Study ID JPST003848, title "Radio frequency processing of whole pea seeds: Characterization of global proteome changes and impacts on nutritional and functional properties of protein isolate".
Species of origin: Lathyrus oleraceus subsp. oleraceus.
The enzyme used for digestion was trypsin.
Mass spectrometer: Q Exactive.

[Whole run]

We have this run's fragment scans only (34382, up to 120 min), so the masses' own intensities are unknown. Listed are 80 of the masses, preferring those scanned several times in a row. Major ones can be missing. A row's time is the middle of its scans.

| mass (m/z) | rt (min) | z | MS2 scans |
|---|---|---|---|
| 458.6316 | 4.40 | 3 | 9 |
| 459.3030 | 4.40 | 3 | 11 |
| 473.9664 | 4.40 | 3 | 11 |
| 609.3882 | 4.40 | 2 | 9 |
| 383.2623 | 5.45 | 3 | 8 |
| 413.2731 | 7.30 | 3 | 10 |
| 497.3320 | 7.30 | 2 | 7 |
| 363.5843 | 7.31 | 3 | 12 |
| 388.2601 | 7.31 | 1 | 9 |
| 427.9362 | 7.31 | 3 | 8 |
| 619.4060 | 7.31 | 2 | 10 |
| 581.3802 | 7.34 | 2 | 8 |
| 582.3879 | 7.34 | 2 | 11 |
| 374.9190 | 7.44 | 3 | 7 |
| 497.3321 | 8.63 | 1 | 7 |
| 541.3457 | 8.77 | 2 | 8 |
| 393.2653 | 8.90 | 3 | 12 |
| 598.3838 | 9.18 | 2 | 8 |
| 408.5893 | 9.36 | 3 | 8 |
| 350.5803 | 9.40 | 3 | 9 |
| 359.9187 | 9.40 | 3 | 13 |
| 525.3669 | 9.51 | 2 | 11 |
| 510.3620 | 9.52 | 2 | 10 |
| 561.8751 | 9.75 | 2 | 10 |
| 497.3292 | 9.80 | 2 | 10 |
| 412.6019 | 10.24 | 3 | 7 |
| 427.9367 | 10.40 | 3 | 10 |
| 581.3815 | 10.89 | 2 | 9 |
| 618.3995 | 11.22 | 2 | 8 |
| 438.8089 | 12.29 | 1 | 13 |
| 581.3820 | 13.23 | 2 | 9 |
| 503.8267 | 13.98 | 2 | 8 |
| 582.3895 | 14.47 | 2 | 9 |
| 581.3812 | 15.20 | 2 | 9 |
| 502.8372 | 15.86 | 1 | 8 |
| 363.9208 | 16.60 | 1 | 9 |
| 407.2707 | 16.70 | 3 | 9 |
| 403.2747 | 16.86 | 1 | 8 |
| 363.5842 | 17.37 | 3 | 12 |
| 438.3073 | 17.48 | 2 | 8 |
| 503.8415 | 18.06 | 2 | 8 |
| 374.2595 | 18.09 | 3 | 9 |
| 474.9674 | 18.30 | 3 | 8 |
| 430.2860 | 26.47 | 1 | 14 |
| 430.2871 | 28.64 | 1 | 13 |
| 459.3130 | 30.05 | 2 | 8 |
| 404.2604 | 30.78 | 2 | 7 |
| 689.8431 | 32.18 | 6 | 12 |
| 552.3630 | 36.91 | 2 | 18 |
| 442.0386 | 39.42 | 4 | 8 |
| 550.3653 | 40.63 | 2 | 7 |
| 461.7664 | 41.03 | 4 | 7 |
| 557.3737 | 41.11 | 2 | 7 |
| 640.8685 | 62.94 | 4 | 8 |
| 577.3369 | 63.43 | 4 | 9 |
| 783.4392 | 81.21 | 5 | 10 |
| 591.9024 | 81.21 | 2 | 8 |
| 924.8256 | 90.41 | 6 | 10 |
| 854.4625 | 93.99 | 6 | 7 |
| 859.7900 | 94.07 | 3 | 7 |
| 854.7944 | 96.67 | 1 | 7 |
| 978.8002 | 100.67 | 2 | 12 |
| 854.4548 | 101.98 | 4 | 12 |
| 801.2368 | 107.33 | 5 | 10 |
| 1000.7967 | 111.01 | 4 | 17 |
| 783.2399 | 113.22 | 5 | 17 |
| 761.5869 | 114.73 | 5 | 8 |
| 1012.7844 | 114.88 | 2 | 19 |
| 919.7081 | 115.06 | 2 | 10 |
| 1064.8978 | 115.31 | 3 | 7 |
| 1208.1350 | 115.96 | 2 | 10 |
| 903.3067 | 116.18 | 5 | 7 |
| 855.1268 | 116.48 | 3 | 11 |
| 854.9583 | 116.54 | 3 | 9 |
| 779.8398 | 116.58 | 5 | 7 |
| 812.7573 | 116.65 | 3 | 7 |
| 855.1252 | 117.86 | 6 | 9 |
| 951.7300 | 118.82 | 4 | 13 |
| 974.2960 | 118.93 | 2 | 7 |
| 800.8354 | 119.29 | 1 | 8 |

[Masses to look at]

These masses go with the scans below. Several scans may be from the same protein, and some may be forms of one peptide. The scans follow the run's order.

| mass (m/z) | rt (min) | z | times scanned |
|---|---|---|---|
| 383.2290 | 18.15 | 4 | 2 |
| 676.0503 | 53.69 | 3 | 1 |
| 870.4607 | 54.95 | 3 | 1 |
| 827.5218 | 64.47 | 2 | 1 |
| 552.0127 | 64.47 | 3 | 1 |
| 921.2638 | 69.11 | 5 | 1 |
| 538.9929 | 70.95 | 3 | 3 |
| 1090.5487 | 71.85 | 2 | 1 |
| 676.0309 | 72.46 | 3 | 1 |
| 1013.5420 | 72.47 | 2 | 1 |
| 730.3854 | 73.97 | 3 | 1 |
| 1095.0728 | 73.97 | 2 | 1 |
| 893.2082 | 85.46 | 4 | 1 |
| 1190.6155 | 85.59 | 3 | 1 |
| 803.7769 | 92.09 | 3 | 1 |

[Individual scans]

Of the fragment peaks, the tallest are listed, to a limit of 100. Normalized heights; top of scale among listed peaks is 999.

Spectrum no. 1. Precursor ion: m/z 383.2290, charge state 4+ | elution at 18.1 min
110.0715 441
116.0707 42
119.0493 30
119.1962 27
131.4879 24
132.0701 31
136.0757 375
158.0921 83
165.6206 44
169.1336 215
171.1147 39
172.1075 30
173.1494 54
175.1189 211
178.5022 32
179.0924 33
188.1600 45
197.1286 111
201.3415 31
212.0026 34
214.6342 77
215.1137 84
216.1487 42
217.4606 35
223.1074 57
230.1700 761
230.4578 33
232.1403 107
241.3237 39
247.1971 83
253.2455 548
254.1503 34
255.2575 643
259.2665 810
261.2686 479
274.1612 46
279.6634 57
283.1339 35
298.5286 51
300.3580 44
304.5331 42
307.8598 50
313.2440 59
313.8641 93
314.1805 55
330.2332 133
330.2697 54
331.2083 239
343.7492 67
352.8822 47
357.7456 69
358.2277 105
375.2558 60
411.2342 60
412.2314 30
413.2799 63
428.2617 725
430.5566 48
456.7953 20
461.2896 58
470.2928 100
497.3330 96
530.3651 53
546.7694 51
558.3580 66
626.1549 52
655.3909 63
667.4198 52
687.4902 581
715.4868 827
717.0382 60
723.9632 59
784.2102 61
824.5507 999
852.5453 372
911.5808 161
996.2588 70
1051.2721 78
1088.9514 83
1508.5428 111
Interpretation: [TMT6plex]-QK[TMT6plex]HSYPVGR
Probability correct: 99%
Source protein: Legumin J (LEGJ, P05692) (or a close relative)
Annotated peaks: 175.1189: y1, 232.1403: y2, 331.2083: y3, 428.2617: y4, 214.6342: y4++, 358.2277: b1, 715.4868: b2, 852.5453: b3, 470.2928: b4++, 313.8641: b4+++, 158.0921: y1-NH3, 215.1137: y2-NH3, 314.1805: y3-NH3, 411.2342: y4-NH3, 461.2896: b4-H2O++, 330.2332: a1, 687.4902: a2, 824.5507: a3, 169.1336: internal-PV-CO, 197.1286: internal-PV, 254.1503: internal-PVG, 110.0715: H immonium, 136.0757: Y immonium, 230.1700: whole tag

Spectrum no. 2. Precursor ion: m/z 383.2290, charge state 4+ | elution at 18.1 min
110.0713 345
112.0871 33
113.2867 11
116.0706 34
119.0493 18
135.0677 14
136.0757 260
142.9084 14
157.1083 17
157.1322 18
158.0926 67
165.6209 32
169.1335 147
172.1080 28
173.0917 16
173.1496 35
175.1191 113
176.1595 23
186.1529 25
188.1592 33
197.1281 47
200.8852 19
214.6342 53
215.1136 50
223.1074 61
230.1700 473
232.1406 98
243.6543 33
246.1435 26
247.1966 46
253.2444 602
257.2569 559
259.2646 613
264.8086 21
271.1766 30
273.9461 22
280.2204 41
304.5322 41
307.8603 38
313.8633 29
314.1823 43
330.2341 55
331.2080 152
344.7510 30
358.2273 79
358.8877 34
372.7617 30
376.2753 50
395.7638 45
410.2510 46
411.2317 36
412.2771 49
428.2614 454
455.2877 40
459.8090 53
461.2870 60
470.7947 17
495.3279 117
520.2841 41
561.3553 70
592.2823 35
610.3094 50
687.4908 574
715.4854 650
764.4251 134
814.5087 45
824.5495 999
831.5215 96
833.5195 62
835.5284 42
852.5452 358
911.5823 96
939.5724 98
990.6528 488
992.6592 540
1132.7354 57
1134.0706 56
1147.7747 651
Same precursor as scan 1 and at about the same time. Recurring here: scan 1's b2, b3, b4+++, y1, y2, y3, y4 and y4++.
Interpretation: [TMT6plex]-QK[TMT6plex]HSYPVGR
Probability correct: 99%
Source protein: Legumin J (LEGJ, P05692) (or a close relative)
Annotated peaks: 175.1191: y1, 232.1406: y2, 331.2080: y3, 428.2614: y4, 214.6342: y4++, 358.2273: b1, 715.4854: b2, 852.5452: b3, 939.5724: b4, 313.8633: b4+++, 157.1083: y1-H2O, 158.0926: y1-NH3, 215.1136: y2-NH3, 314.1823: y3-NH3, 410.2510: y4-H2O, 411.2317: y4-NH3, 461.2870: b4-H2O++, 330.2341: a1, 687.4908: a2, 824.5495: a3, 911.5823: a4, 169.1335: internal-PV-CO, 197.1281: internal-PV, 110.0713: H immonium, 112.0871: R-NH3 immonium, 136.0757: Y immonium, 230.1700: whole tag

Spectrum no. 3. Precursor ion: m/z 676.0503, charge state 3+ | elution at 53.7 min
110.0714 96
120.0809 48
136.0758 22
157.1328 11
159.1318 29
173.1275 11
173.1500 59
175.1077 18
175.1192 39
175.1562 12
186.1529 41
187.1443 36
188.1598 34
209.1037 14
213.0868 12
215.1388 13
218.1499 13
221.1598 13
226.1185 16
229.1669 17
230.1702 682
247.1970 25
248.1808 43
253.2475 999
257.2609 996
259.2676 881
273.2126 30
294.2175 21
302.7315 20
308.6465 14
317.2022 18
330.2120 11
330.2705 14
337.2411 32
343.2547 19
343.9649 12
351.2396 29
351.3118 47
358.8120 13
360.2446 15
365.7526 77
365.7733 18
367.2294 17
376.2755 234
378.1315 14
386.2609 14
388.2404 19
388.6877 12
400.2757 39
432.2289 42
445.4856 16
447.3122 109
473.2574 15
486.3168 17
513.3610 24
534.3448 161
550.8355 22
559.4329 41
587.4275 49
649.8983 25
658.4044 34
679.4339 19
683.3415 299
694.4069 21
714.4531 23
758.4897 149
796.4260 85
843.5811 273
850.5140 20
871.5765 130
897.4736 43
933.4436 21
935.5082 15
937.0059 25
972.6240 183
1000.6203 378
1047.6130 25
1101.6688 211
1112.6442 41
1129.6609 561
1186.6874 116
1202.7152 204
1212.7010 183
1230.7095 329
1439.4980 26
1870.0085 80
Interpretation: [+229.1629]-K[+229.1629]NGLEETIC[+45.9877]SAK[+229.1629]
Probability correct: 90%
Source protein: Legumin J (LEGJ, P05692) (or a close relative)
Annotated peaks: 376.2755: y1, 447.3122: y2, 534.3448: y3, 683.3415: y4, 796.4260: y5, 897.4736: y6, 587.4275: b1, 294.2175: b1++, 351.2396: b2++, 758.4897: b3, 871.5765: b4, 1000.6203: b5, 1129.6609: b6, 1230.7095: b7, 1112.6442: b6-NH3, 1212.7010: b7-H2O, 559.4329: a1, 843.5811: a4, 972.6240: a5, 1101.6688: a6, 1202.7152: a7, 230.1702: whole tag

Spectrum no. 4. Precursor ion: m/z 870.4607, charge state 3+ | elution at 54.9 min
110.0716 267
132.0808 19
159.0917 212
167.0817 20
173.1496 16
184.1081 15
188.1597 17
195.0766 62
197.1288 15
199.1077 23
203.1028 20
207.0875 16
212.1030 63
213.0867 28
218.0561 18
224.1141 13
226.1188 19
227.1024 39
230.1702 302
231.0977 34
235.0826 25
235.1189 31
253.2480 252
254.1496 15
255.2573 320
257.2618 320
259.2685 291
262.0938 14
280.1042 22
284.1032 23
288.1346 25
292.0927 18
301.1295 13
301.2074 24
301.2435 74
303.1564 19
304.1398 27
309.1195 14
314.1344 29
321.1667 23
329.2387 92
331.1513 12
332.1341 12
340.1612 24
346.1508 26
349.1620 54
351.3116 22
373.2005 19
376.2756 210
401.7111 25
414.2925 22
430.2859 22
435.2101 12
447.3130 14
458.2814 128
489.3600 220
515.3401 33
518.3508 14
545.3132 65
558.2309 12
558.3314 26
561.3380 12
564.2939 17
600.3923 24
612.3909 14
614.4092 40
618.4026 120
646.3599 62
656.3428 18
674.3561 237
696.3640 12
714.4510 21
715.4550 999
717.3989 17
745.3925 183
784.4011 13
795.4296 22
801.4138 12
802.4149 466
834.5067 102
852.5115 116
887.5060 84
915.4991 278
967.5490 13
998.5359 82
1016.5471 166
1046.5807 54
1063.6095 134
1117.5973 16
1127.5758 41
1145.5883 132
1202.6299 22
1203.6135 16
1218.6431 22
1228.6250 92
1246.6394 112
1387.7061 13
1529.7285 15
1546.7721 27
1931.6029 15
Interpretation: [TMT6plex]-VESEAGLTETWNPNHPELK[TMT6plex]
Probability correct: 99%
Source protein: Legumin J (LEGJ, P05692)
Annotated peaks: 376.2756: y1, 489.3600: y2, 618.4026: y3, 715.4550: y4, 852.5115: y5, 1063.6095: y7, 329.2387: b1, 458.2814: b2, 545.3132: b3, 674.3561: b4, 745.3925: b5, 802.4149: b6, 915.4991: b7, 1016.5471: b8, 1145.5883: b9, 1246.6394: b10, 1546.7721: b12, 600.3923: y3-H2O, 834.5067: y5-H2O, 1046.5807: y7-NH3, 656.3428: b4-H2O, 784.4011: b6-H2O, 998.5359: b8-H2O, 1127.5758: b9-H2O, 1228.6250: b10-H2O, 1529.7285: b12-NH3, 301.2435: a1, 430.2859: a2, 646.3599: a4, 717.3989: a5, 887.5060: a7, 1117.5973: a9, 1218.6431: a10, 184.1081: internal-NP-CO, 199.1077: internal-PE-CO, 203.1028: internal-TE-CO, 212.1030: internal-NP, 213.0867: internal-TE-H2O, 227.1024: internal-PE, 231.0977: internal-TE, 235.1189: internal-HP, 288.1346: internal-TW, 301.1295: internal-WN, 349.1620: internal-PNH, 110.0716: H immonium, 159.0917: W immonium, 230.1702: whole tag

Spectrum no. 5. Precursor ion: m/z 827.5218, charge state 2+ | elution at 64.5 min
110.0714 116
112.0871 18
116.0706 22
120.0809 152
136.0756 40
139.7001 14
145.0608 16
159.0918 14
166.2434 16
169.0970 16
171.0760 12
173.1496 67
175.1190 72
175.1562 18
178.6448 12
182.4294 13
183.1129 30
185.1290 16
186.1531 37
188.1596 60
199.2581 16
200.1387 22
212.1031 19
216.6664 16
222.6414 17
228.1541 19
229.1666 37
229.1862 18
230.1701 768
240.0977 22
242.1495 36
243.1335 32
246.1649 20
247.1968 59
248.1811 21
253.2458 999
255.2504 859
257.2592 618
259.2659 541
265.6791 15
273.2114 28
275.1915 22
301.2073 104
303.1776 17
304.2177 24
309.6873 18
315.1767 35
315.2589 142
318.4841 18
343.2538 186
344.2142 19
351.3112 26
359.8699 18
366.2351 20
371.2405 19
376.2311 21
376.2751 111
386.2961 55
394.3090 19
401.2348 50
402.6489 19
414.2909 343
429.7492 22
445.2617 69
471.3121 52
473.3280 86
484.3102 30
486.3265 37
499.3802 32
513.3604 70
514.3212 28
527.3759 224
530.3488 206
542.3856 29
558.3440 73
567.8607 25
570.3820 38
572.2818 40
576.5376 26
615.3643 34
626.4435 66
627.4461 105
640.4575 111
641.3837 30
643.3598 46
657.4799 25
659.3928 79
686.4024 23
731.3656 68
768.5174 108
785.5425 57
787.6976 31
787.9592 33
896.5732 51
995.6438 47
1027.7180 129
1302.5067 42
Interpretation: [TMT6plex]-IALLQQVEGPK[TMT6plex]
Probability correct: 99%
Source protein: Plant UBX domain-containing protein 10 (KIW84_061458, A0A9D4W2J0)
Annotated peaks: 376.2751: y1, 473.3280: y2, 530.3488: y3, 659.3928: y4, 343.2538: b1, 414.2909: b2, 527.3759: b3, 640.4575: b4, 768.5174: b5, 896.5732: b6, 995.6438: b7, 641.3837: y4-H2O, 315.2589: a1, 386.2961: a2, 499.3802: a3, 230.1701: whole tag

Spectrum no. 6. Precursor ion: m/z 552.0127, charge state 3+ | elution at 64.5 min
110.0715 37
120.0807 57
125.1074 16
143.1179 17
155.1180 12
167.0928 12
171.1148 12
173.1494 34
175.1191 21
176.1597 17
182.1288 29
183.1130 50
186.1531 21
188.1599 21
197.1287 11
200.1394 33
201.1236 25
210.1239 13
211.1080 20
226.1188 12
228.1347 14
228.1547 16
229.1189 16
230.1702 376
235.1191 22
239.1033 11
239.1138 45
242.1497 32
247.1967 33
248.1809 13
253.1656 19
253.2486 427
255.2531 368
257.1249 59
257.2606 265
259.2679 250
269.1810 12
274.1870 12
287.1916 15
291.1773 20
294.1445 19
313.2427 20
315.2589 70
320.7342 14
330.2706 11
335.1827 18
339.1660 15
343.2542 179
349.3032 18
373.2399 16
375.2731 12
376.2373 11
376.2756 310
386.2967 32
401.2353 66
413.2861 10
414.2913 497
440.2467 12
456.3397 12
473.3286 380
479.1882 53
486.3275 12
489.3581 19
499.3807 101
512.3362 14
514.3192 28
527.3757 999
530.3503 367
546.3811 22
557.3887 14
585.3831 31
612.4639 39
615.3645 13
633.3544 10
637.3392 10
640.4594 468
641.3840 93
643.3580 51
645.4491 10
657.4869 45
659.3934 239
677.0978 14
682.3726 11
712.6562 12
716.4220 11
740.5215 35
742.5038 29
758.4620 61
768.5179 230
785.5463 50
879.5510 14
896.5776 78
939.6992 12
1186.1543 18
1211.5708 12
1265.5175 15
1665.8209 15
Same neutral mass as scan 5, at another charge and at about the same time. Recurring here: that scan's b3, b4, b5, b6, y1, y2, y3 and y4.
Interpretation: [TMT6plex]-IALLQQVEGPK[TMT6plex]
Probability correct: 90%
Source protein: Plant UBX domain-containing protein 10 (KIW84_061458, A0A9D4W2J0)
Annotated peaks: 376.2756: y1, 473.3286: y2, 530.3503: y3, 659.3934: y4, 758.4620: y5, 343.2542: b1, 414.2913: b2, 527.3757: b3, 640.4594: b4, 768.5179: b5, 896.5776: b6, 512.3362: y3-H2O, 641.3840: y4-H2O, 879.5510: b6-NH3, 315.2589: a1, 386.2967: a2, 499.3807: a3, 612.4639: a4, 740.5215: a5, 200.1394: internal-QV-CO, 201.1236: internal-VE-CO, 211.1080: internal-VE-H2O, 228.1347: internal-QV, 229.1189: internal-VE, 242.1497: internal-LQ, 257.1249: internal-QQ, 230.1702: whole tag

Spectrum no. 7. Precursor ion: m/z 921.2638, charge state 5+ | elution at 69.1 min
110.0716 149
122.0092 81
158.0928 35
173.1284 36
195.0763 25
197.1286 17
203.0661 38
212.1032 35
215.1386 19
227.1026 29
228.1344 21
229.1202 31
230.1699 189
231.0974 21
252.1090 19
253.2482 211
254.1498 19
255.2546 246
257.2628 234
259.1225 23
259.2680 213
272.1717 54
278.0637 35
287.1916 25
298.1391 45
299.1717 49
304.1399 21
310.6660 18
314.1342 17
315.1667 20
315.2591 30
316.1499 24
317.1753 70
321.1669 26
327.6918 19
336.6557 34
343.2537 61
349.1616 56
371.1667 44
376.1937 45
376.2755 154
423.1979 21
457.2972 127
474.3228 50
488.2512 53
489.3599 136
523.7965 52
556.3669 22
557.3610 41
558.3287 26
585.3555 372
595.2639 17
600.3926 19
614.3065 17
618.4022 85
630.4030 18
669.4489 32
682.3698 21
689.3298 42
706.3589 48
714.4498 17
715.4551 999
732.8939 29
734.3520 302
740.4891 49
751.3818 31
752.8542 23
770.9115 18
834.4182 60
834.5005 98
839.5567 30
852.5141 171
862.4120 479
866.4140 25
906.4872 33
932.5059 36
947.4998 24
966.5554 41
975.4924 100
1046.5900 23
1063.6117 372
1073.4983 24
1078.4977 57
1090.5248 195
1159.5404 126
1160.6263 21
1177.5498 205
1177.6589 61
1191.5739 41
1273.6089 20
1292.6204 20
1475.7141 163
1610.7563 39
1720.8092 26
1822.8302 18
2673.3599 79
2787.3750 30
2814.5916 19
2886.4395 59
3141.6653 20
Against scan 4, the neutral mass is about 1992.92 Da heavier. Recurring here: that scan's y1, y2, y3, y4, y5 and y7.
Interpretation: [+229.1629]-LNQC[+45.9877]QLDSINALEPDHRVESEAGLTETWNPNHPELK[+229.1629]
Probability correct: 90%
Source protein: Legumin J (LEGJ, P05692)
Annotated peaks: 376.2755: y1, 489.3599: y2, 618.4022: y3, 715.4551: y4, 852.5141: y5, 966.5554: y6, 1063.6117: y7, 1177.6589: y8, 682.3698: y9++, 732.8939: y10++, 2673.3599: y21, 343.2537: b1, 457.2972: b2, 585.3555: b3, 734.3520: b4, 862.4120: b5, 975.4924: b6, 1090.5248: b7, 1177.5498: b8, 1475.7141: b11, 600.3926: y3-H2O, 834.5005: y5-H2O, 1046.5900: y7-NH3, 523.7965: y7-NH3++, 1160.6263: y8-NH3, 1073.4983: b7-NH3, 1159.5404: b8-H2O, 1273.6089: b9-NH3, 315.2591: a1, 557.3610: a3, 706.3589: a4, 834.4182: a5, 947.4998: a6, 197.1286: internal-LT-H2O, 203.0661: internal-DS, 212.1032: internal-NP, 215.1386: internal-LT, 227.1026: internal-EP, 228.1344: internal-IN, 229.1202: internal-LD, 231.0974: internal-TE, 252.1090: internal-NH, 278.0637: internal-QC[+45.9877], 298.1391: internal-LDS-H2O, 299.1717: internal-INA, 315.1667: internal-SIN, 316.1499: internal-LDS, 349.1616: internal-PNH, 110.0716: H immonium, 230.1699: whole tag

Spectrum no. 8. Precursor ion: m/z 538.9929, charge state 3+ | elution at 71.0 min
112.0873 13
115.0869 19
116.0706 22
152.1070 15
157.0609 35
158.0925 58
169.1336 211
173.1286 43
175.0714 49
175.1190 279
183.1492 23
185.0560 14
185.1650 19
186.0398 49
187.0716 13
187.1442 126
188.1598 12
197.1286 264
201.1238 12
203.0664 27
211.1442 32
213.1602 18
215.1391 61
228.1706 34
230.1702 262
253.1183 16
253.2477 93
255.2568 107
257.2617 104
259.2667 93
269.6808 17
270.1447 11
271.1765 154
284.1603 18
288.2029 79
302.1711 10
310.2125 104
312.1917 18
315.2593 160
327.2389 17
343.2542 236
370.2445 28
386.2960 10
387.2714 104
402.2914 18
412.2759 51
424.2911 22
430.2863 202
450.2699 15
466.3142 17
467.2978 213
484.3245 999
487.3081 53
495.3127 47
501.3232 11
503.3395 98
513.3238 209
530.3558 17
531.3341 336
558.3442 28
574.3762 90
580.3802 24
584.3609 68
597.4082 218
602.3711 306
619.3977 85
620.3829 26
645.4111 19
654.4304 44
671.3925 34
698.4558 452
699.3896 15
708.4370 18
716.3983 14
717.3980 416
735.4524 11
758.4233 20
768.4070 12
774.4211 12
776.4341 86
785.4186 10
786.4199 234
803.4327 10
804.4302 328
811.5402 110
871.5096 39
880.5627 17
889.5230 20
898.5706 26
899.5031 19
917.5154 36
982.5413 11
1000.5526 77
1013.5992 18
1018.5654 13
Interpretation: [TMT6plex]-ISTAN[Deamidated]SLTLPVLR
Probability correct: 99%
Source protein: Legumin J (LEGJ, P05692)
Annotated peaks: 175.1190: y1, 288.2029: y2, 387.2714: y3, 484.3245: y4, 597.4082: y5, 698.4558: y6, 811.5402: y7, 898.5706: y8, 1013.5992: y9, 343.2542: b1, 430.2863: b2, 531.3341: b3, 602.3711: b4, 717.3980: b5, 804.4302: b6, 917.5154: b7, 1018.5654: b8, 158.0925: y1-NH3, 271.1765: y2-NH3, 370.2445: y3-NH3, 466.3142: y4-H2O, 467.2978: y4-NH3, 580.3802: y5-NH3, 880.5627: y8-H2O, 412.2759: b2-H2O, 513.3238: b3-H2O, 584.3609: b4-H2O, 699.3896: b5-H2O, 786.4199: b6-H2O, 899.5031: b7-H2O, 1000.5526: b8-H2O, 315.2593: a1, 402.2914: a2, 503.3395: a3, 574.3762: a4, 776.4341: a6, 889.5230: a7, 169.1336: internal-PV-CO, 173.1286: internal-SL-CO, 175.0714: internal-N[Deamidated]S-CO, 183.1492: internal-LP-CO, 185.0560: internal-N[Deamidated]S-H2O, 185.1650: internal-VL-CO, 187.0716: internal-AN[Deamidated], 187.1442: internal-LT-CO, 197.1286: internal-PV, 201.1238: internal-SL, 203.0664: internal-N[Deamidated]S, 211.1442: internal-LP, 213.1602: internal-VL, 215.1391: internal-LT, 284.1603: internal-SLT-H2O, 302.1711: internal-SLT, 310.2125: internal-LPV, 312.1917: internal-TLP, 112.0873: R-NH3 immonium, 230.1702: whole tag

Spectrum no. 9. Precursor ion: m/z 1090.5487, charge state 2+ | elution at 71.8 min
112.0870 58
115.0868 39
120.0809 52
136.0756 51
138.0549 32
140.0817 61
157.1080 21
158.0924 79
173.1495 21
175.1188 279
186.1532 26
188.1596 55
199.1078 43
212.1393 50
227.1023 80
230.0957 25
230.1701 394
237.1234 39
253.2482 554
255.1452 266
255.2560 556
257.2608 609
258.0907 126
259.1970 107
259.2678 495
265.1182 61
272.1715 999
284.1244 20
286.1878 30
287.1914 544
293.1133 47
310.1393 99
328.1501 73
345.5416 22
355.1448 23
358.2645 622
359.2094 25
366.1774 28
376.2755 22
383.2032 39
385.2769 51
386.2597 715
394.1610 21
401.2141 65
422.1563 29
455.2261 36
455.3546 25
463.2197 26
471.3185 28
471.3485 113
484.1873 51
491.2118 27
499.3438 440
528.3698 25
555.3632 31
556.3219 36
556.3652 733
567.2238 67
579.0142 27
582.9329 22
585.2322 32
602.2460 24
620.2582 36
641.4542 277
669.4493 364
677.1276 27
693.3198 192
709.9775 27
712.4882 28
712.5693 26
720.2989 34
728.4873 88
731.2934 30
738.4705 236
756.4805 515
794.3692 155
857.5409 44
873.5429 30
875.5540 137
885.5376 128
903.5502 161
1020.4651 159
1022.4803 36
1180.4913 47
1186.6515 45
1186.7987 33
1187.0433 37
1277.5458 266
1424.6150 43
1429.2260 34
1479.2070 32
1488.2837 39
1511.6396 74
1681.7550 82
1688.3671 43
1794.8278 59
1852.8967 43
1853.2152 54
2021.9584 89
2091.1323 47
Interpretation: [+229.1629]-GVLGLSFPGCPETYEEPR
Probability correct: 90%
Source protein: Legumin J (LEGJ, P05692)
Annotated peaks: 175.1188: y1, 272.1715: y2, 401.2141: y3, 693.3198: y5, 794.3692: y6, 1020.4651: y8, 1180.4913: y10, 1277.5458: y11, 1424.6150: y12, 1511.6396: y13, 1681.7550: y15, 1794.8278: y16, 287.1914: b1, 386.2597: b2, 499.3438: b3, 556.3652: b4, 669.4493: b5, 756.4805: b6, 903.5502: b7, 157.1080: y1-H2O, 158.0924: y1-NH3, 255.1452: y2-NH3, 383.2032: y3-H2O, 738.4705: b6-H2O, 885.5376: b7-H2O, 259.1970: a1, 358.2645: a2, 471.3485: a3, 528.3698: a4, 641.4542: a5, 728.4873: a6, 875.5540: a7, 199.1078: internal-PE-CO, 227.1023: internal-PE, 237.1234: internal-TY-CO, 258.0907: internal-PGC, 265.1182: internal-TY, 293.1133: internal-YE, 310.1393: internal-PET-H2O, 328.1501: internal-PET, 355.1448: internal-PGCP, 394.1610: internal-ETY, 422.1563: internal-YEE, 484.1873: internal-PGCPE, 491.2118: internal-PETY, 585.2322: internal-PGCPET, 620.2582: internal-PETYE, 112.0870: R-NH3 immonium, 120.0809: F immonium, 136.0756: Y immonium, 230.1701: whole tag

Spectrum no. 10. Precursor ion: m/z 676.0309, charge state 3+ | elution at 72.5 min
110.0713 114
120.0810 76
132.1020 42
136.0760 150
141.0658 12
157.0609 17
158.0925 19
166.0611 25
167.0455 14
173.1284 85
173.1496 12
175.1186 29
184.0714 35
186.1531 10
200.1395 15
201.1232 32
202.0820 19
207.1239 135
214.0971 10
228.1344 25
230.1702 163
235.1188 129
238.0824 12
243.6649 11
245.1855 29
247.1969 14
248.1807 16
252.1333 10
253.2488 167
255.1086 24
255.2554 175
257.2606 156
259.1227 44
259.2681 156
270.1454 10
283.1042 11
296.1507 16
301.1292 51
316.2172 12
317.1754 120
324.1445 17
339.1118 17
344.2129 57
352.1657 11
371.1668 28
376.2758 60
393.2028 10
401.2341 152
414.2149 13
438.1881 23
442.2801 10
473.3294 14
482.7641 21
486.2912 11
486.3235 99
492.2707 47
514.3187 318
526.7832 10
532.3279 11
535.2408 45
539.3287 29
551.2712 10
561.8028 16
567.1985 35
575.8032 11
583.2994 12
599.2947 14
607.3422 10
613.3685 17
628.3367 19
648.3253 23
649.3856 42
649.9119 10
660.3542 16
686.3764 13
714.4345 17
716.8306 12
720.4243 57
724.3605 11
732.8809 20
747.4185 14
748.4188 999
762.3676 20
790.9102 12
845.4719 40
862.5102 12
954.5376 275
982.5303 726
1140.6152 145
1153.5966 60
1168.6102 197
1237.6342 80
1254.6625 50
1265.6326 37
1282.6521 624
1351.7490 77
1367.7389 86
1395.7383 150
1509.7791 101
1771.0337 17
Interpretation: [TMT6plex]-NGIYAPHWNINANSLL
Probability correct: 99%
Source protein: Legumin J (LEGJ, P05692) (or a close relative)
Annotated peaks: 132.1020: y1, 245.1855: y2, 344.2129: b1, 401.2341: b2, 514.3187: b3, 748.4188: b5, 845.4719: b6, 982.5303: b7, 1168.6102: b8, 1282.6521: b9, 1395.7383: b10, 1509.7791: b11, 790.9102: b12++, 660.3542: b4-NH3, 482.7641: b7-H2O++, 575.8032: b8-H2O++, 1265.6326: b9-NH3, 316.2172: a1, 486.3235: a3, 720.4243: a5, 954.5376: a7, 1140.6152: a8, 1254.6625: a9, 1367.7389: a10, 173.1284: internal-SL-CO, 184.0714: internal-NS-H2O, 200.1395: internal-NI-CO, 201.1232: internal-SL, 202.0820: internal-NS, 207.1239: internal-PH-CO, 228.1344: internal-NI, 235.1188: internal-PH, 296.1507: internal-HW-CO, 301.1292: internal-WN, 324.1445: internal-HW, 414.2149: internal-WNI, 438.1881: internal-HWN, 535.2408: internal-PHWN, 551.2712: internal-HWNI, 648.3253: internal-PHWNI, 762.3676: internal-PHWNIN, 110.0713: H immonium, 136.0760: Y immonium, 230.1702: whole tag

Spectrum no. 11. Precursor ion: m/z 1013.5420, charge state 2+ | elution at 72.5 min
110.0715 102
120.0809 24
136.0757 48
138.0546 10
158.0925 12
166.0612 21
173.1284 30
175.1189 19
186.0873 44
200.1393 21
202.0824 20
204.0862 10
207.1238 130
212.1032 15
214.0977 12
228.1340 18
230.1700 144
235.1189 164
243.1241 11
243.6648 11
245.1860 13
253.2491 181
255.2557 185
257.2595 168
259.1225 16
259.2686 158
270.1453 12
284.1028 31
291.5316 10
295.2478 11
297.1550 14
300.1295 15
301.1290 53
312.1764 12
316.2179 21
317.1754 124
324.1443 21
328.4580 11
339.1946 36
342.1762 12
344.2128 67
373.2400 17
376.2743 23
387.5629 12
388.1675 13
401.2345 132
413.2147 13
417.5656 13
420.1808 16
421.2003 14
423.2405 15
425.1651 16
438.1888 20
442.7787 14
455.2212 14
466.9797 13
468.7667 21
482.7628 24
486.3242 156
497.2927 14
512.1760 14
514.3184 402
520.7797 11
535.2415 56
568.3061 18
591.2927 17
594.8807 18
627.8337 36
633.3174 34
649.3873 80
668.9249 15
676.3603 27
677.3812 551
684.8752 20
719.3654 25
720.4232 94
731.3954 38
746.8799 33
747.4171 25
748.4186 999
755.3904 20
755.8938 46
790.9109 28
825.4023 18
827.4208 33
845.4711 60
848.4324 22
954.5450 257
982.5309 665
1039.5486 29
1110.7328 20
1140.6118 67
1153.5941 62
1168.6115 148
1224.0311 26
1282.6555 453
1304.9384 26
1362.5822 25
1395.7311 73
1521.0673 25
The same neutral mass as scan 10, in a different charge state and at about the same time. Recurring here: that scan's b5, b6, b7, b8, b9, b10, b12++ and y2.
Interpretation: [TMT6plex]-NGIYAPHWNINANSLL
Probability correct: 99%
Source protein: Legumin J (LEGJ, P05692) (or a close relative)
Annotated peaks: 245.1860: y2, 344.2128: b1, 401.2345: b2, 514.3184: b3, 677.3812: b4, 748.4186: b5, 845.4711: b6, 982.5309: b7, 1168.6115: b8, 1282.6555: b9, 1395.7311: b10, 755.3904: b11++, 790.9109: b12++, 497.2927: b3-NH3, 731.3954: b5-NH3, 633.3174: b9-NH3++, 746.8799: b11-NH3++, 316.2179: a1, 373.2400: a2, 486.3242: a3, 649.3873: a4, 720.4232: a5, 1140.6118: a8, 158.0925: internal-NA-CO, 186.0873: internal-NA, 200.1393: internal-NI-CO, 202.0824: internal-NS, 207.1238: internal-PH-CO, 228.1340: internal-NI, 235.1189: internal-PH, 300.1295: internal-NAN, 301.1290: internal-WN, 324.1443: internal-HW, 342.1762: internal-NIN, 413.2147: internal-NINA, 421.2003: internal-PHW, 438.1888: internal-HWN, 535.2415: internal-PHWN, 110.0715: H immonium, 136.0757: Y immonium, 230.1700: whole tag

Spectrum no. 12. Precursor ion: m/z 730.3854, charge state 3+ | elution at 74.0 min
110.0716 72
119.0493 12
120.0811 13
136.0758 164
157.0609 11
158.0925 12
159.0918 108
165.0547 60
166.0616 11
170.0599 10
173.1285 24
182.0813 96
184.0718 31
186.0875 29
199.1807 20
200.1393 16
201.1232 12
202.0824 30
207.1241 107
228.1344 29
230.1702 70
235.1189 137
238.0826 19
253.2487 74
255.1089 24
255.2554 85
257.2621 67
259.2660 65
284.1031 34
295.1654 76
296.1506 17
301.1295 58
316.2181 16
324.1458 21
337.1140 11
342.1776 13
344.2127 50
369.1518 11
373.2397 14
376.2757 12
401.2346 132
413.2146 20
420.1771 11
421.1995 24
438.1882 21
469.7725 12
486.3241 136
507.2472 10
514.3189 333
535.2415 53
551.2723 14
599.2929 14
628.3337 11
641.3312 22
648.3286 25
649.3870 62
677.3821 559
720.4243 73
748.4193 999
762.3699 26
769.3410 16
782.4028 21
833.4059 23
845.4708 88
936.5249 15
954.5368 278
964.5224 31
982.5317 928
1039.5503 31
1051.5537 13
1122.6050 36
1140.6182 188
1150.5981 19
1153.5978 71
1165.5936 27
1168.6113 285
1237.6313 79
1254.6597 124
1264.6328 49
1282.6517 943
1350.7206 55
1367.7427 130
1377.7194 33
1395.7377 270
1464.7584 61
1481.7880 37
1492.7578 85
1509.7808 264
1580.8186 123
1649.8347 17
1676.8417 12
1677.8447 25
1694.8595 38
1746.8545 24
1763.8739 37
Against scan 10, the neutral mass is about 163.06 Da heavier. Shared peaks include that scan's b3, b5, b6, b7, b8, b9, b10 and b11. Shifted by that mass: that scan's y1 to 295.1654 (y2 here).
Interpretation: [TMT6plex]-NGIYAPHWNINANSLLY
Probability correct: 99%
Source protein: Legumin J (LEGJ, P05692) (or a close relative)
Annotated peaks: 182.0813: y1, 295.1654: y2, 344.2127: b1, 401.2346: b2, 514.3189: b3, 677.3821: b4, 748.4193: b5, 845.4708: b6, 982.5317: b7, 1168.6113: b8, 1282.6517: b9, 1395.7377: b10, 1509.7808: b11, 1580.8186: b12, 1694.8595: b13, 964.5224: b7-H2O, 1150.5981: b8-H2O, 1264.6328: b9-H2O, 1377.7194: b10-H2O, 1492.7578: b11-NH3, 782.4028: b12-NH3++, 1676.8417: b13-H2O, 1677.8447: b13-NH3, 1763.8739: b14-H2O, 316.2181: a1, 373.2397: a2, 486.3241: a3, 649.3870: a4, 720.4243: a5, 954.5368: a7, 1140.6182: a8, 1254.6597: a9, 1367.7427: a10, 1481.7880: a11, 158.0925: internal-NA-CO, 173.1285: internal-SL-CO, 184.0718: internal-NS-H2O, 186.0875: internal-NA, 200.1393: internal-NI-CO, 201.1232: internal-SL, 202.0824: internal-NS, 207.1241: internal-PH-CO, 228.1344: internal-NI, 235.1189: internal-PH, 296.1506: internal-HW-CO, 301.1295: internal-WN, 324.1458: internal-HW, 342.1776: internal-NIN, 413.2146: internal-NINA, 421.1995: internal-PHW, 438.1882: internal-HWN, 535.2415: internal-PHWN, 551.2723: internal-HWNI, 648.3286: internal-PHWNI, 762.3699: internal-PHWNIN, 110.0716: H immonium, 136.0758: Y immonium, 159.0918: W immonium, 230.1702: whole tag

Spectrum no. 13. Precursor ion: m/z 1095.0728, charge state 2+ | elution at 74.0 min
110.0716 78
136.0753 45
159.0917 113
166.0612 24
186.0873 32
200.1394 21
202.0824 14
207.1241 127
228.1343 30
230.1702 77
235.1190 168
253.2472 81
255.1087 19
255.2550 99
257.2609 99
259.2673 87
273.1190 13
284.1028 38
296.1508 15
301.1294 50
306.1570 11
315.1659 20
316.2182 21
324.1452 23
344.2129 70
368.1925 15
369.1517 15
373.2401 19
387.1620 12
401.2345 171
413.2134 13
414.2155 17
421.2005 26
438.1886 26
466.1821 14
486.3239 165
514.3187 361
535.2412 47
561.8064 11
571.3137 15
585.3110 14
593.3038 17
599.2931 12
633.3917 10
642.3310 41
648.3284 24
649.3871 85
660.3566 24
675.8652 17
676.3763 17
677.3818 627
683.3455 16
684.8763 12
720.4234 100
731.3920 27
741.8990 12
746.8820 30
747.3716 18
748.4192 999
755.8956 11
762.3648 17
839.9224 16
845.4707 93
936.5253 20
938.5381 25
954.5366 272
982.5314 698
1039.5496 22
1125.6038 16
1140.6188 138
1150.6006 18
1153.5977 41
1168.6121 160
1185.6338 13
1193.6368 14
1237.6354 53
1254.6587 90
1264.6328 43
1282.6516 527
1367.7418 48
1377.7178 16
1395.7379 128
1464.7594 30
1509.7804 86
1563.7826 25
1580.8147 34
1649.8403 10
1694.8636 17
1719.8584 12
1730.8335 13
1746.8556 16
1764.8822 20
Same neutral mass as scan 12, in a different charge state and at about the same time. Shared peaks include scan 12's b6, b7, b8, b9, b10, b11, b12 and b13.
Interpretation: [TMT6plex]-NGIYAPHWNINANSLLY
Probability correct: 99%
Source protein: Legumin J (LEGJ, P05692) (or a close relative)
Annotated peaks: 344.2129: b1, 401.2345: b2, 514.3187: b3, 677.3818: b4, 748.4192: b5, 845.4707: b6, 982.5314: b7, 1168.6121: b8, 1282.6516: b9, 1395.7379: b10, 1509.7804: b11, 1580.8147: b12, 1694.8636: b13, 660.3566: b4-NH3, 731.3920: b5-NH3, 1150.6006: b8-H2O, 1264.6328: b9-H2O, 1377.7178: b10-H2O, 746.8820: b11-NH3++, 1563.7826: b12-NH3, 316.2182: a1, 373.2401: a2, 486.3239: a3, 649.3871: a4, 720.4234: a5, 954.5366: a7, 1140.6188: a8, 1254.6587: a9, 1367.7418: a10, 186.0873: internal-NA, 200.1394: internal-NI-CO, 202.0824: internal-NS, 207.1241: internal-PH-CO, 228.1343: internal-NI, 235.1190: internal-PH, 255.1087: internal-ANS-H2O, 273.1190: internal-ANS, 296.1508: internal-HW-CO, 301.1294: internal-WN, 306.1570: internal-APH, 315.1659: internal-NSL, 324.1452: internal-HW, 387.1620: internal-NANS, 413.2134: internal-NINA, 414.2155: internal-WNI, 421.2005: internal-PHW, 438.1886: internal-HWN, 535.2412: internal-PHWN, 648.3284: internal-PHWNI, 762.3648: internal-PHWNIN, 110.0716: H immonium, 136.0753: Y immonium, 159.0917: W immonium, 230.1702: whole tag

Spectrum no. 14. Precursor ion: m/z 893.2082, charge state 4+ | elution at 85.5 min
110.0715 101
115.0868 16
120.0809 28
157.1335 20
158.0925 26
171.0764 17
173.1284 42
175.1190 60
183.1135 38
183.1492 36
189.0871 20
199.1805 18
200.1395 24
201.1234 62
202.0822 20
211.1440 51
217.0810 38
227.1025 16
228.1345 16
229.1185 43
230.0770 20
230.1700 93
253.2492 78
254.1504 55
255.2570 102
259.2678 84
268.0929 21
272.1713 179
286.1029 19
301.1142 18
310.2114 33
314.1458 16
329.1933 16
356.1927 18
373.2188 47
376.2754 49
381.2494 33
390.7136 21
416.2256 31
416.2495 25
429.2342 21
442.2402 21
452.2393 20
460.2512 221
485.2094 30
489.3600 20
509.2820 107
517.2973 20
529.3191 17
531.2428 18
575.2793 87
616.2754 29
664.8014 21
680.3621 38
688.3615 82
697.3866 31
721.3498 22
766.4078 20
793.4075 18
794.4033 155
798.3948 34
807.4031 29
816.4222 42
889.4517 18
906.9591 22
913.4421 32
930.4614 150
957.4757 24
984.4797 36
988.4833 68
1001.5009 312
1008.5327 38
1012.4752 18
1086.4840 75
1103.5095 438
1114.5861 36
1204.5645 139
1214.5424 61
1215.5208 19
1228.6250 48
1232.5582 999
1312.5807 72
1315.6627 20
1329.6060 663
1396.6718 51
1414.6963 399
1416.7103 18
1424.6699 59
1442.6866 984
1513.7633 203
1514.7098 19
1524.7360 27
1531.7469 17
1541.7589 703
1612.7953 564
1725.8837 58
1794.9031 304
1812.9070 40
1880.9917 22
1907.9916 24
Interpretation: [TMT6plex]-WTYNHGDEPLVAISLLDTSNIANQLDSTPR
Probability correct: 99%
Source protein: Legumin J (LEGJ, P05692) (or a close relative)
Annotated peaks: 175.1190: y1, 272.1713: y2, 373.2188: y3, 460.2512: y4, 575.2793: y5, 688.3615: y6, 816.4222: y7, 930.4614: y8, 1001.5009: y9, 1114.5861: y10, 1228.6250: y11, 1315.6627: y12, 1416.7103: y13, 1531.7469: y14, 416.2495: b1, 517.2973: b2, 680.3621: b3, 794.4033: b4, 988.4833: b6, 1103.5095: b7, 1232.5582: b8, 1329.6060: b9, 1442.6866: b10, 1541.7589: b11, 1612.7953: b12, 1725.8837: b13, 1812.9070: b14, 906.9591: b14++, 158.0925: y1-NH3, 356.1927: y3-NH3, 442.2402: y4-H2O, 984.4797: y9-NH3, 1514.7098: y14-NH3, 1086.4840: b7-NH3, 1214.5424: b8-H2O, 1215.5208: b8-NH3, 1312.5807: b9-NH3, 1424.6699: b10-H2O, 1524.7360: b11-NH3, 1794.9031: b14-H2O, 1907.9916: b15-H2O, 766.4078: a4, 1204.5645: a8, 1414.6963: a10, 1513.7633: a11, 171.0764: internal-TS-H2O, 173.1284: internal-IS-CO, 183.1135: internal-IS-H2O, 183.1492: internal-PL-CO, 189.0871: internal-TS, 200.1395: internal-NI-CO, 201.1234: internal-IS, 202.0822: internal-SN, 211.1440: internal-PL, 217.0810: internal-DT, 227.1025: internal-EP, 228.1345: internal-NI, 229.1185: internal-LD, 310.2114: internal-PLV, 314.1458: internal-ANQ, 381.2494: internal-PLVA, 429.2342: internal-SLLD, 110.0715: H immonium, 230.1700: whole tag

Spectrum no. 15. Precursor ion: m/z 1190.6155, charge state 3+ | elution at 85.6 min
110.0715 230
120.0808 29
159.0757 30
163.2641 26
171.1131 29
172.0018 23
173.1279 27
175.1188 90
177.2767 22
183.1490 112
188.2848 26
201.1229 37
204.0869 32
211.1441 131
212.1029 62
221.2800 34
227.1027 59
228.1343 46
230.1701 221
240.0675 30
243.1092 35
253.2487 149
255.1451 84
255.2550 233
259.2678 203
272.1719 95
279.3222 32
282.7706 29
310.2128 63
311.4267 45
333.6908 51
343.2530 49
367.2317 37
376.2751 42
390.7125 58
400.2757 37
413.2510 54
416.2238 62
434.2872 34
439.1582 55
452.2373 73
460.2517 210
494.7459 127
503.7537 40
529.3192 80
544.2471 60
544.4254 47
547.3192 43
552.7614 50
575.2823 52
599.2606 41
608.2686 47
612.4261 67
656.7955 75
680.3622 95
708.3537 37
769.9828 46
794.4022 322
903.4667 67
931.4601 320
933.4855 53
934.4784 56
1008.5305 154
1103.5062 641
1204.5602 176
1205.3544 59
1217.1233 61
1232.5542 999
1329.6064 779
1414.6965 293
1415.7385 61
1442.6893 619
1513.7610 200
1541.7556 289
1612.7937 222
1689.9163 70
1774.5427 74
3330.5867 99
Same neutral mass as scan 14, at another charge and at about the same time. Shared peaks include that scan's b9, b10, b11, b12, y1, y2, y4 and y5.
Interpretation: [TMT6plex]-WTYNHGDEPLVAISLLDTSNIANQLDSTPR
Probability correct: 90%
Source protein: Legumin J (LEGJ, P05692) (or a close relative)
Annotated peaks: 175.1188: y1, 272.1719: y2, 460.2517: y4, 575.2823: y5, 680.3622: b3, 794.4022: b4, 931.4601: b5, 494.7459: b6++, 1103.5062: b7, 1232.5542: b8, 1329.6064: b9, 1442.6893: b10, 1541.7556: b11, 1612.7937: b12, 255.1451: y2-NH3, 608.2686: b8-NH3++, 656.7955: b9-NH3++, 903.4667: a5, 1204.5602: a8, 1414.6965: a10, 1513.7610: a11, 171.1131: internal-VA, 173.1279: internal-IS-CO, 183.1490: internal-PL-CO, 201.1229: internal-IS, 211.1441: internal-PL, 227.1027: internal-EP, 228.1343: internal-NI, 243.1092: internal-NQ, 310.2128: internal-PLV, 439.1582: internal-HGDE, 110.0715: H immonium, 230.1701: whole tag

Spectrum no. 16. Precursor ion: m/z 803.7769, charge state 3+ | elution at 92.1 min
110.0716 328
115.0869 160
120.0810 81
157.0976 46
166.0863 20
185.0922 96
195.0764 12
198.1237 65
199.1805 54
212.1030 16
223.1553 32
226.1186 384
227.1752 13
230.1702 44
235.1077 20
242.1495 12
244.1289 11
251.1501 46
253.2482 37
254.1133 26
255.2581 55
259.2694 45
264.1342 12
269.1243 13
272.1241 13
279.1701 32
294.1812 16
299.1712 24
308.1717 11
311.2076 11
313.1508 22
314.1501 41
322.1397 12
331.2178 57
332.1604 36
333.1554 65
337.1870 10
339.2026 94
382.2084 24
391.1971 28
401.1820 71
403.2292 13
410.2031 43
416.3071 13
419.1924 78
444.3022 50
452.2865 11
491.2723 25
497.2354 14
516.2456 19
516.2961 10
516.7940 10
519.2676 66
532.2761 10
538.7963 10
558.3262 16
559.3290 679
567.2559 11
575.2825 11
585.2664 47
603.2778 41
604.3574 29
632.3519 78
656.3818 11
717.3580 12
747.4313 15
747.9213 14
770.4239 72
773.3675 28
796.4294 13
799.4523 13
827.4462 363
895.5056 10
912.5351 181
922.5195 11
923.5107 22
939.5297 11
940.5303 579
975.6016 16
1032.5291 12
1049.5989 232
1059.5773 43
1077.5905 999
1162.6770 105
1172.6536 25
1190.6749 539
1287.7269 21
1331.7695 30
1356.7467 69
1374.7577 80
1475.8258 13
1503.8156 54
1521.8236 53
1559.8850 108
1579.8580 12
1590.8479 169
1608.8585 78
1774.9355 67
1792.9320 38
Interpretation: [TMT6plex]-TIDPNGLHLPSFSPSPQLIF
Probability correct: 99%
Source protein: Legumin J (LEGJ, P05692)
Annotated peaks: 166.0863: y1, 279.1701: y2, 331.2178: b1, 444.3022: b2, 559.3290: b3, 656.3818: b4, 770.4239: b5, 827.4462: b6, 940.5303: b7, 1077.5905: b8, 1190.6749: b9, 1287.7269: b10, 1374.7577: b11, 1521.8236: b12, 1608.8585: b13, 1792.9320: b15, 922.5195: b7-H2O, 923.5107: b7-NH3, 1059.5773: b8-H2O, 1172.6536: b9-H2O, 1356.7467: b11-H2O, 1503.8156: b12-H2O, 1590.8479: b13-H2O, 1774.9355: b15-H2O, 416.3071: a2, 799.4523: a6, 912.5351: a7, 1049.5989: a8, 1162.6770: a9, 157.0976: internal-PS-CO, 185.0922: internal-PS, 198.1237: internal-PQ-CO, 199.1805: internal-LI-CO, 212.1030: internal-PN, 223.1553: internal-LH-CO, 226.1186: internal-PQ, 227.1752: internal-LI, 235.1077: internal-SF, 242.1495: internal-QL, 251.1501: internal-LH, 254.1133: internal-SPS-H2O, 269.1243: internal-PNG, 272.1241: internal-SPS, 308.1717: internal-GLH, 313.1508: internal-SPQ, 314.1501: internal-PSF-H2O, 322.1397: internal-SFS, 332.1604: internal-PSF, 339.2026: internal-PQL, 382.2084: internal-PNGL, 410.2031: internal-PSPQ, 419.1924: internal-PSFS, 452.2865: internal-PQLI, 516.2456: internal-PSFSP, 519.2676: internal-PNGLH, 603.2778: internal-PSFSPS, 632.3519: internal-PNGLHL, 110.0716: H immonium, 120.0810: F immonium, 230.1702: whole tag

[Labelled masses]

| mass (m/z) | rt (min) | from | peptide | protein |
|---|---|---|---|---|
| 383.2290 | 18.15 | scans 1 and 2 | [TMT6plex]-QK[TMT6plex]HSYPVGR | LEGJ (or a close relative) |
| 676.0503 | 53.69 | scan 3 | [+229.1629]-K[+229.1629]NGLEETIC[+45.9877]SAK[+229.1629] | LEGJ (or a close relative) |
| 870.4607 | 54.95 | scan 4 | [TMT6plex]-VESEAGLTETWNPNHPELK[TMT6plex] | LEGJ |
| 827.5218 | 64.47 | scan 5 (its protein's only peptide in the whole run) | [TMT6plex]-IALLQQVEGPK[TMT6plex] | Plant UBX domain-containing protein 10 (A0A9D4W2J0) (rests on one peptide) |
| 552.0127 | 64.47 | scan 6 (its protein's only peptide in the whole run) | [TMT6plex]-IALLQQVEGPK[TMT6plex] | Plant UBX domain-containing protein 10 (A0A9D4W2J0) (rests on one peptide) |
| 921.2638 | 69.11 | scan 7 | [+229.1629]-LNQC[+45.9877]QLDSINALEPDHRVESEAGLTETWNPNHPELK[+229.1629] | LEGJ |
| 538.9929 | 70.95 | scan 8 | [TMT6plex]-ISTAN[Deamidated]SLTLPVLR | LEGJ |
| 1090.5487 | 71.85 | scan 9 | [+229.1629]-GVLGLSFPGCPETYEEPR | LEGJ |
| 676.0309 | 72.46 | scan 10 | [TMT6plex]-NGIYAPHWNINANSLL | LEGJ (or a close relative) |
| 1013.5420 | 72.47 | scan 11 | [TMT6plex]-NGIYAPHWNINANSLL | LEGJ (or a close relative) |
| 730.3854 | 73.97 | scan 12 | [TMT6plex]-NGIYAPHWNINANSLLY | LEGJ (or a close relative) |
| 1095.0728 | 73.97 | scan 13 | [TMT6plex]-NGIYAPHWNINANSLLY | LEGJ (or a close relative) |
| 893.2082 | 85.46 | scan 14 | [TMT6plex]-WTYNHGDEPLVAISLLDTSNIANQLDSTPR | LEGJ (or a close relative) |
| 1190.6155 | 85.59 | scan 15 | [TMT6plex]-WTYNHGDEPLVAISLLDTSNIANQLDSTPR | LEGJ (or a close relative) |
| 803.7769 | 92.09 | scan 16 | [TMT6plex]-TIDPNGLHLPSFSPSPQLIF | LEGJ |

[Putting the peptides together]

- Scans 1, 2, 3, 4, 7, 8, 9, 10, 11, 12, 13, 14, 15 and 16: 10 peptides of Legumin J (LEGJ, P05692). These scans cover residues 30-65, 75-94, 100-117, 154-183, 208-216, 321-332, 353-365 and 379-395 of its 503 residues. 5 of the peptides could also come from a close relative.